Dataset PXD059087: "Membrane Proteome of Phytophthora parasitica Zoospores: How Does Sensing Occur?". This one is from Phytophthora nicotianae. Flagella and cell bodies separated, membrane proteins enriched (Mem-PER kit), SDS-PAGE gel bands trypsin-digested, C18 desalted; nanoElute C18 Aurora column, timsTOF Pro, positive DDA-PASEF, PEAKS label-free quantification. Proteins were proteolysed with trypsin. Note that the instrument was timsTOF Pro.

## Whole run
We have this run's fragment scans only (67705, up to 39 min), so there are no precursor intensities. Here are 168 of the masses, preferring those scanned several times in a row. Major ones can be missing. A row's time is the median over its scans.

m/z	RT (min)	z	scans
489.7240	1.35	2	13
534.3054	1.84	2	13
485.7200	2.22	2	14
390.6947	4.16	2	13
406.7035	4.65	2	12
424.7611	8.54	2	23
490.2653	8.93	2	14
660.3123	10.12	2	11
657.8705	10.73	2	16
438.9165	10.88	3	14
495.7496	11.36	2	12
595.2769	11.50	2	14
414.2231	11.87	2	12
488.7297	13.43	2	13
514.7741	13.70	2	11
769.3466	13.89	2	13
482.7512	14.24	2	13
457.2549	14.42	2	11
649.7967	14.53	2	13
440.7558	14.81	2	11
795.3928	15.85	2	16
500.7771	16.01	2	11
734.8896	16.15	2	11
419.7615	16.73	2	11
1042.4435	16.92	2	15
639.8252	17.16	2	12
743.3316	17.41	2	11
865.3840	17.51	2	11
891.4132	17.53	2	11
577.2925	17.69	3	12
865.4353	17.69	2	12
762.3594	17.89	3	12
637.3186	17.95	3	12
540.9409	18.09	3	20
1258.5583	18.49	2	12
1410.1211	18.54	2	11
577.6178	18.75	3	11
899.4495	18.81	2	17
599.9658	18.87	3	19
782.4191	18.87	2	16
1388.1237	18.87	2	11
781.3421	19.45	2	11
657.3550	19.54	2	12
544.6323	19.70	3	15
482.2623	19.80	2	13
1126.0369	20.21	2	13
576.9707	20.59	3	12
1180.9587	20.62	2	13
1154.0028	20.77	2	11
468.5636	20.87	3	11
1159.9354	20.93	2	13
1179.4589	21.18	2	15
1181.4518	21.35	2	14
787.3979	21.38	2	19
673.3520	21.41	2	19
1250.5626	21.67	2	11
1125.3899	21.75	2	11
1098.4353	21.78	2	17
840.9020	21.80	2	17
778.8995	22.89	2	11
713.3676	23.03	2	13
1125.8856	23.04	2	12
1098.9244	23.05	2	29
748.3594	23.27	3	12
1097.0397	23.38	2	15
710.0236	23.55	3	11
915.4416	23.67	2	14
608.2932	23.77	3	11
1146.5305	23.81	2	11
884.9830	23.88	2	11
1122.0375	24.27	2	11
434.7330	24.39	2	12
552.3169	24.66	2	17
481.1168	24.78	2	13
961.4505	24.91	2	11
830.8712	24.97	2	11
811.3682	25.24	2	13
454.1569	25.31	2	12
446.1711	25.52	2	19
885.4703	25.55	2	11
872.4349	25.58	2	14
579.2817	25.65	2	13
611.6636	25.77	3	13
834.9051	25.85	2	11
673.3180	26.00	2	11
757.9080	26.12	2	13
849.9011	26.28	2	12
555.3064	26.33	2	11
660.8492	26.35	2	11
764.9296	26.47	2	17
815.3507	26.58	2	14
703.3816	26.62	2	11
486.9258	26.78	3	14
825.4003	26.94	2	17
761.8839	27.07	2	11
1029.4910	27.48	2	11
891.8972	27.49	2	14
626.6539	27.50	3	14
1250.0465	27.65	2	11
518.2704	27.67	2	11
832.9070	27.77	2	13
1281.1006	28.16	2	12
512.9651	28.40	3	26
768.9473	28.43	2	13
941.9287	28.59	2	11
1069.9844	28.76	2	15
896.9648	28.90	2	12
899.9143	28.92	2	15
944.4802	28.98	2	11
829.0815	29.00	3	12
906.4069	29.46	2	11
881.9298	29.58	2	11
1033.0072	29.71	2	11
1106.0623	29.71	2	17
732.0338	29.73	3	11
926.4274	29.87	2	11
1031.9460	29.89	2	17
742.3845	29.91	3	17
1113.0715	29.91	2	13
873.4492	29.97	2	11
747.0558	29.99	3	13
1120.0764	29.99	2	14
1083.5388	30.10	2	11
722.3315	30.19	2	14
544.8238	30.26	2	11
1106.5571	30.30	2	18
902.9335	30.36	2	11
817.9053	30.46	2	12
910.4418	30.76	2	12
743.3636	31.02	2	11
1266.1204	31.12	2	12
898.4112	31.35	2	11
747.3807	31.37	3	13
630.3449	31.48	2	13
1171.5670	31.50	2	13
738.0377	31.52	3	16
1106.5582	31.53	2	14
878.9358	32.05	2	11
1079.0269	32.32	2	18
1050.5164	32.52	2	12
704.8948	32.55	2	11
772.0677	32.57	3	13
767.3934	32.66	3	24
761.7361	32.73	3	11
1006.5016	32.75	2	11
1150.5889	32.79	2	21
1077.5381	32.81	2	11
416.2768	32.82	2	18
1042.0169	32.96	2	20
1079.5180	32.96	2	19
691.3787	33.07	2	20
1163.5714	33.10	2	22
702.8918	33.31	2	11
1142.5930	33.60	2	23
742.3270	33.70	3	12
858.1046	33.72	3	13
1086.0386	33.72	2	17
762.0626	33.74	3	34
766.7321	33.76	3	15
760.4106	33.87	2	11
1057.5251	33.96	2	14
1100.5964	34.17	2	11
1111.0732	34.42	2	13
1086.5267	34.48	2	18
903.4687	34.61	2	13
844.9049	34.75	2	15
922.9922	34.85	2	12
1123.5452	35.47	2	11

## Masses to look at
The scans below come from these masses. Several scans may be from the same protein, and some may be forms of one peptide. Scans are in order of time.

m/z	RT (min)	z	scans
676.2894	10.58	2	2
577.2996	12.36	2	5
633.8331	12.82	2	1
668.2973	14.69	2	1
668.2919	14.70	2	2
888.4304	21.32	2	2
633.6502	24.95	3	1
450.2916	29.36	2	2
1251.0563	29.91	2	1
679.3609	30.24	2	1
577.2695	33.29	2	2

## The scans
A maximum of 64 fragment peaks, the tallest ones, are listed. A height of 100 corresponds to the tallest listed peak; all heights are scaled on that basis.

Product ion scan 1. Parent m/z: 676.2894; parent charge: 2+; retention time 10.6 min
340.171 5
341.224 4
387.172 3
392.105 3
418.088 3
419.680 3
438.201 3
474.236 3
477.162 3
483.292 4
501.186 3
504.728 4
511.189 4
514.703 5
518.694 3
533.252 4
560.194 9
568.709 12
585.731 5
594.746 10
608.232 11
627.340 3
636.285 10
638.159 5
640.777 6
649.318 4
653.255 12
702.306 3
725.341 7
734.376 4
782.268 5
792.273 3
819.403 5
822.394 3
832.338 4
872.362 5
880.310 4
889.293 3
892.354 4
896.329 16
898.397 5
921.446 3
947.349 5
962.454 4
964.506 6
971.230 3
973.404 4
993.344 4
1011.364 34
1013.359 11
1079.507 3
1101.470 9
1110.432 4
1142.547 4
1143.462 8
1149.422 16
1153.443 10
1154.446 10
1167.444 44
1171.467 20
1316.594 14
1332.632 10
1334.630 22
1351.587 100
Peptide: ALGVDNEDDM[Oxidation]EK, probability 0.99
From: Dynein regulatory complex protein 1 (L917_05258, W2LJ96)
Fragment assignments:
1167.444  y10
1011.364  y8
1149.422  y10-18
896.329  y7
653.255  y5
640.777  y11^2
1110.432  y9
341.224  b4
832.338  y7-64
993.344  y8-18

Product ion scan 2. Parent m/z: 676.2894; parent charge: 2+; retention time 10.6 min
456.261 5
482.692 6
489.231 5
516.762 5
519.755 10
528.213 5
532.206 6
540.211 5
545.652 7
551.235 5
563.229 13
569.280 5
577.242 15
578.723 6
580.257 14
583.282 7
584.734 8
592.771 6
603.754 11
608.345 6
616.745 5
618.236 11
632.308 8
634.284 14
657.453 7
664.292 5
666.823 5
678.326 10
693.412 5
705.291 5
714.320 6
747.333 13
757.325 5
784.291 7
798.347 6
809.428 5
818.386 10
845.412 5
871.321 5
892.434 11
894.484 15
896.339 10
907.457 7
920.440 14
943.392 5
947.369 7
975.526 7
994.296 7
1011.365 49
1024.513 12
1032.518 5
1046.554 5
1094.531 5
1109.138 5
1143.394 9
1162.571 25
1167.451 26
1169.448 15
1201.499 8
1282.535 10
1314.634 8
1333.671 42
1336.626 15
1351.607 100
The same precursor as scan 1 and at about the same time. Recurring here: scan 1's y7, y8 and y10.
Peptide: ALGVDNEDDM[Oxidation]EK, probability 0.90
From: Dynein regulatory complex protein 1 (L917_05258, W2LJ96)
Fragment assignments:
1011.365  y8
1167.451  y10
896.339  y7

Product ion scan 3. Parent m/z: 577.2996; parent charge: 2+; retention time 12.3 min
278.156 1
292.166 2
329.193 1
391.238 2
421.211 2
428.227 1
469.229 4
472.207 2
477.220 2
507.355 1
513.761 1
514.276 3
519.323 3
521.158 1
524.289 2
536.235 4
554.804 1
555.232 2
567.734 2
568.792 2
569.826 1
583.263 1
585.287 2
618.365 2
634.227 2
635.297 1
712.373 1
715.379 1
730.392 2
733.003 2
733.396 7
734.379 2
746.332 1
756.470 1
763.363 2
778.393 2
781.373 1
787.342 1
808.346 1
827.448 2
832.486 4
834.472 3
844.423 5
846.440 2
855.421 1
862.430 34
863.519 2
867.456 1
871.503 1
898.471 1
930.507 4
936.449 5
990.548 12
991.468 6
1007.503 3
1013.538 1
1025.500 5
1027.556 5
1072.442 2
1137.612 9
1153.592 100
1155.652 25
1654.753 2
Peptide: YKEDVQLMK, probability 0.99
From: beta-glucosidase (L915_20382, W2FPC6)
Fragment assignments:
1153.592  parent
862.430  y7
990.548  y8
733.396  y6
844.423  y7-18
536.235  b4
1007.503  b8
391.238  y3
618.365  y5
421.211  b3
568.792  parent-17^2
292.166  b2
763.363  b6
472.207  internal EDVQ
715.379  y6-18
635.297  b5
278.156  y2
746.332  b6-17

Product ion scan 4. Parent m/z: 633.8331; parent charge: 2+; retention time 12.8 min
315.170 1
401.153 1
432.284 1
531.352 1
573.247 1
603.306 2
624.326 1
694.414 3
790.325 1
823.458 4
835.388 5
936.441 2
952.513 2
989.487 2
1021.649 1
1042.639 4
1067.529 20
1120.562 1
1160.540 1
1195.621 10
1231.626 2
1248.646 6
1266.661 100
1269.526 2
Peptide: AKDEEYVTALK, probability 0.99
From: Dynein regulatory complex protein 1 (L917_05258, W2LJ96)
Fragment assignments:
1266.661  parent
1067.529  y9
1195.621  y10
835.388  b7
823.458  y7
694.414  y6
952.513  y8
936.441  b8
573.247  b5
1120.562  b10
315.170  b3
432.284  y4
531.352  y5

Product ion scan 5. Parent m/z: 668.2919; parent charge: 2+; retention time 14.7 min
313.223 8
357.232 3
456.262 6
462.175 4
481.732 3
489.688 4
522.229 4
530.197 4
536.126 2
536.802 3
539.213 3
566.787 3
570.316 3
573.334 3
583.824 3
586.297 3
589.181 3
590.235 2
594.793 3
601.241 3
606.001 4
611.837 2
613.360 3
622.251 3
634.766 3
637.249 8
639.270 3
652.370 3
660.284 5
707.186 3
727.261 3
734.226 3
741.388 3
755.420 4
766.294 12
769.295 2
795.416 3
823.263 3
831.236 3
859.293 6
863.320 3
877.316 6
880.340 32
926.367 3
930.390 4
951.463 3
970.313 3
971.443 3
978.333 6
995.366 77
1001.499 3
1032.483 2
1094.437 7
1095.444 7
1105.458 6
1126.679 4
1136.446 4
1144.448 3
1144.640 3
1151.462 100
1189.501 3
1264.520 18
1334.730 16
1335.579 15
Compared with scan 1, this peptide measures about 15.99 Da lighter. Shifted by that mass: that scan's y5 to 637.249, y7 to 880.340, y8 to 995.366, y9 to 1094.437, y10 to 1151.462.
Peptide: ALGVDNEDDMEK, probability 0.99
From: Dynein regulatory complex protein 1 (L917_05258, W2LJ96)
Fragment assignments:
1151.462  y10
995.366  y8
880.340  y7
1264.520  y11
1335.579  parent
766.294  y6
637.249  y5
1095.444  y9+i
1094.437  y9
978.333  y8-17
522.229  y4
863.320  y7-17
539.213  y9-17^2

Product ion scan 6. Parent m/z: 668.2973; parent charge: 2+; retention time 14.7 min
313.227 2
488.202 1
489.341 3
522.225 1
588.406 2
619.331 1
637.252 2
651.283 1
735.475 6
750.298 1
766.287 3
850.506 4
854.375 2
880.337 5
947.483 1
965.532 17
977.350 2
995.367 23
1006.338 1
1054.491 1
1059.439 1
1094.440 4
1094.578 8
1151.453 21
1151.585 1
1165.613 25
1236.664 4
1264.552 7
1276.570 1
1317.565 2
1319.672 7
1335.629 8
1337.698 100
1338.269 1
Same precursor as scan 5 and at about the same time. Recurring here: that scan's y4, y5, y6, y7, y8, y9 and y10.
Peptide: ALGVDNEDDMEK, probability 0.99
From: Dynein regulatory complex protein 1 (L917_05258, W2LJ96)
Fragment assignments:
995.367  y8
1151.453  y10
1264.552  y11
880.337  y7
1094.440  y9
766.287  y6
637.252  y5
977.350  y8-18
522.225  y4
Apparently also in the isolation window: TAAENDFVTLKK [z=2] - y4 489.341, y5 588.406, y6 735.475, y7 850.506

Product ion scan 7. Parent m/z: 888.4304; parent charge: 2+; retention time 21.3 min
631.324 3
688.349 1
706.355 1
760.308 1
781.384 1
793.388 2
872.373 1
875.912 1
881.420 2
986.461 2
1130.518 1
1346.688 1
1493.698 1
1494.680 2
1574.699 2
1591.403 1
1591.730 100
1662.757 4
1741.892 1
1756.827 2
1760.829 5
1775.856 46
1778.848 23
Peptide: IAPPNDATGGYGLDEGTK, probability 0.60
From: beta-glucosidase (L915_20382, W2FPC6), if the peptide is right
Fragment assignments:
1591.730  y16
1775.856  parent
1662.757  y17
1574.699  y16-17
1494.680  y15

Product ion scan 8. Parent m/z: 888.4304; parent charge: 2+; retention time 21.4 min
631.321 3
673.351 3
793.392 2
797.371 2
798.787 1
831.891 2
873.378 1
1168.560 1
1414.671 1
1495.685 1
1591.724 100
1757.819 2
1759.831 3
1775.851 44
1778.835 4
Peptide: IAPPNDATGGYGLDEGTK, probability 0.60
From: beta-glucosidase (L915_20382, W2FPC6), if the peptide is right
Fragment assignments:
1591.724  y16
1775.851  parent
831.891  y17^2
1168.560  y12

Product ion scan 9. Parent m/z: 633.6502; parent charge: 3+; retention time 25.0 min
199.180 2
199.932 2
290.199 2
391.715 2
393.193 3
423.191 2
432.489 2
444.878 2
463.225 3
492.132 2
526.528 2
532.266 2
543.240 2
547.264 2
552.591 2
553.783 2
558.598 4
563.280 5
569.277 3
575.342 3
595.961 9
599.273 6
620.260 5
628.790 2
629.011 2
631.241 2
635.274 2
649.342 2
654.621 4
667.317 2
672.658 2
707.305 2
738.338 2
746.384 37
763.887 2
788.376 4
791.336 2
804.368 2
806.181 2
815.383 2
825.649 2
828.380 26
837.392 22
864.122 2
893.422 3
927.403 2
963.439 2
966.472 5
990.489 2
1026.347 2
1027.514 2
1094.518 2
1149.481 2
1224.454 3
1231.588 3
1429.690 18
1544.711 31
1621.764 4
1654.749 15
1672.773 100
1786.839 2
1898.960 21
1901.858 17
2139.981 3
Peptide: LIQDPTHGAGYPTRPEF, probability 0.99
From: NADH dehydrogenase [ubiquinone] 1 beta subcomplex subunit 10 (L914_16643, W2I7P9)
Fragment assignments:
1672.773  y15
746.384  y6
1544.711  y14
828.380  y15-17^2
1429.690  y13
1654.749  y15-18
595.961  y16^3
966.472  y8
893.422  y16^2
1231.588  y11
199.180  a2
990.489  b10
649.342  y5
1094.518  y10

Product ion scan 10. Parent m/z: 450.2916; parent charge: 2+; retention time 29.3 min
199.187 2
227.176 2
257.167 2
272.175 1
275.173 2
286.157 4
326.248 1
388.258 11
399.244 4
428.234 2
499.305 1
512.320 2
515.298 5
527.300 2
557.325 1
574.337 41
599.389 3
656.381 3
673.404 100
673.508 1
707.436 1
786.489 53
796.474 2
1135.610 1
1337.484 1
Peptide: LLVWIQK, probability 0.99
From: beta-glucosidase (L915_20382, W2FPC6)
Fragment assignments:
673.404  y5
786.489  y6
574.337  y4
388.258  y3
286.157  internal VW
656.381  y5-17
512.320  b4
527.300  internal VWIQ
227.176  b2
428.234  internal WIQ
275.173  y2
326.248  b3

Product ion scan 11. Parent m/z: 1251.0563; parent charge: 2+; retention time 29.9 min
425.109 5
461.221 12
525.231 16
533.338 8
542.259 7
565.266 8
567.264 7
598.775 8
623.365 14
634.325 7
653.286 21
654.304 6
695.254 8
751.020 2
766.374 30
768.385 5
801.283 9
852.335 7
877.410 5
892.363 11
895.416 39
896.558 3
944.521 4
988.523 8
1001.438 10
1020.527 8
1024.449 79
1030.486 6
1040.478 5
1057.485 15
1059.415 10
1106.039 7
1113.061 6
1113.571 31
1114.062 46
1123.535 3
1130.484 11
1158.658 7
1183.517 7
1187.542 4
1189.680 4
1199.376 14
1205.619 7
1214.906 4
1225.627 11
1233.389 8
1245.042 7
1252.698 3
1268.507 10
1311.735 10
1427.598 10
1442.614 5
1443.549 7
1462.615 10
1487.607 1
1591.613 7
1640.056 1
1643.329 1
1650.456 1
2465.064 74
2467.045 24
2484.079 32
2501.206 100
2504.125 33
Peptide: unknown

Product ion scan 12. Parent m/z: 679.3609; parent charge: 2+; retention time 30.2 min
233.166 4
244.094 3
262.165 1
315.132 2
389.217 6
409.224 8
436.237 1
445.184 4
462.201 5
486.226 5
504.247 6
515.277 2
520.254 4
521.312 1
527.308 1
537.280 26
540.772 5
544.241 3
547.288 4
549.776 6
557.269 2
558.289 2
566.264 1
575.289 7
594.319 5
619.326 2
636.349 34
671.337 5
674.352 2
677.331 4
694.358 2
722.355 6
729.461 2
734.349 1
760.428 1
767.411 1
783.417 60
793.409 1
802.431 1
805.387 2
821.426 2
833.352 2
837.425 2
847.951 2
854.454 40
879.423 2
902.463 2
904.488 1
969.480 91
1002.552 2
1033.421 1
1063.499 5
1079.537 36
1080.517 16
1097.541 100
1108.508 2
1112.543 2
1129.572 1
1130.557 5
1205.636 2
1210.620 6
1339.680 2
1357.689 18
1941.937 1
Peptide: FIQDAFVQYAR, probability 0.90
From: beta-glucosidase (L915_20382, W2FPC6)
Fragment assignments:
1097.541  y9
969.480  y8
783.417  y6
854.454  y7
1079.537  y9-18
636.349  y5
537.280  y4
1357.689  parent
1080.517  y9-17
409.224  y3
575.289  b5
504.247  b4
1210.620  y10
722.355  b6
389.217  b3
462.201  internal QDAF
520.254  y4-17
233.166  a2
547.288  a5
244.094  internal QD
619.326  y5-17
315.132  internal QDA
694.358  a6
837.425  y7-17
821.426  b7
557.269  b5-18
1112.543  b9

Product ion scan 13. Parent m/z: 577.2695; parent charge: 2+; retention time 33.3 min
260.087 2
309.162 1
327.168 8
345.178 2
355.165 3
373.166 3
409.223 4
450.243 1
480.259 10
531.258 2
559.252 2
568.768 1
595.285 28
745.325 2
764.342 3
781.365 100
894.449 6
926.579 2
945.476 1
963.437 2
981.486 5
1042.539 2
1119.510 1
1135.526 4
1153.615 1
Peptide: GDSIWDAFSR, probability 0.99
From: beta-glucosidase (L915_20382, W2FPC6)
Fragment assignments:
781.365  y6
595.285  y5
480.259  y4
894.449  y7
981.486  y8
409.223  y3
355.165  b4-18
764.342  y6-17
373.166  b4
345.178  a4
745.325  b7
559.252  b5
531.258  a5
260.087  b3

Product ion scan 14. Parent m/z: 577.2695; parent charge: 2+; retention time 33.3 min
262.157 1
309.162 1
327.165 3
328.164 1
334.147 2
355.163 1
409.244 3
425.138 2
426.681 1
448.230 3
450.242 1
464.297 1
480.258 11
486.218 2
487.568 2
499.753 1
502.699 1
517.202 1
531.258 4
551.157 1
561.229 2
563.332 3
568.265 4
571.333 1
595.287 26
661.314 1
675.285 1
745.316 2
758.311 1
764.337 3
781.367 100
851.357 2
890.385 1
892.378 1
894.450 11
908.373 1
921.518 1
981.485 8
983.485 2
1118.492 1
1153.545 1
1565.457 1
The same precursor as scan 13 and at about the same time. Recurring here: scan 13's b7, y4, y5, y6, y7 and y8.
Peptide: GDSIWDAFSR, probability 0.99
From: beta-glucosidase (L915_20382, W2FPC6)
Fragment assignments:
781.367  y6
595.287  y5
894.450  y7
480.258  y4
981.485  y8
568.265  parent-18^2
764.337  y6-17
745.316  b7
355.163  b4-18
892.378  b8

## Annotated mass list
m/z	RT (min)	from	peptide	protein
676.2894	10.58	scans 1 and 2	ALGVDNEDDM[Oxidation]EK	Dynein regulatory complex protein 1 (W2LJ96)
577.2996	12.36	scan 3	YKEDVQLMK	beta-glucosidase (W2FPC6)
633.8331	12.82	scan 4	AKDEEYVTALK	Dynein regulatory complex protein 1 (W2LJ96)
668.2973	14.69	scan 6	ALGVDNEDDMEK	Dynein regulatory complex protein 1 (W2LJ96)
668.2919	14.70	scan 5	ALGVDNEDDMEK	Dynein regulatory complex protein 1 (W2LJ96)
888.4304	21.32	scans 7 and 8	IAPPNDATGGYGLDEGTK (uncertain)	beta-glucosidase (W2FPC6), if the peptide is right
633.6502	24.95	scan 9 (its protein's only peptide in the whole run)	LIQDPTHGAGYPTRPEF	NADH dehydrogenase [ubiquinone] 1 beta subcomplex subunit 10 (W2I7P9) (rests on one peptide)
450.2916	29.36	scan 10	LLVWIQK	beta-glucosidase (W2FPC6)
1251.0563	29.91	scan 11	unknown	-
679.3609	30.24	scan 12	FIQDAFVQYAR	beta-glucosidase (W2FPC6)
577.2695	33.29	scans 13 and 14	GDSIWDAFSR	beta-glucosidase (W2FPC6)

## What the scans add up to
- Scans 1, 2, 4, 5 and 6: 2 peptides of Dynein regulatory complex protein 1 (L917_05258, W2LJ96). These scans cover residues 174-184 and 542-553 of its 729 residues.
- Scans 3, 10, 12, 13 and 14: 4 peptides of beta-glucosidase (L915_20382, W2FPC6). These scans cover residues 32-41, 62-70, 141-151 and 363-369 of its 475 residues. Scans 7 and 8 may belong here too.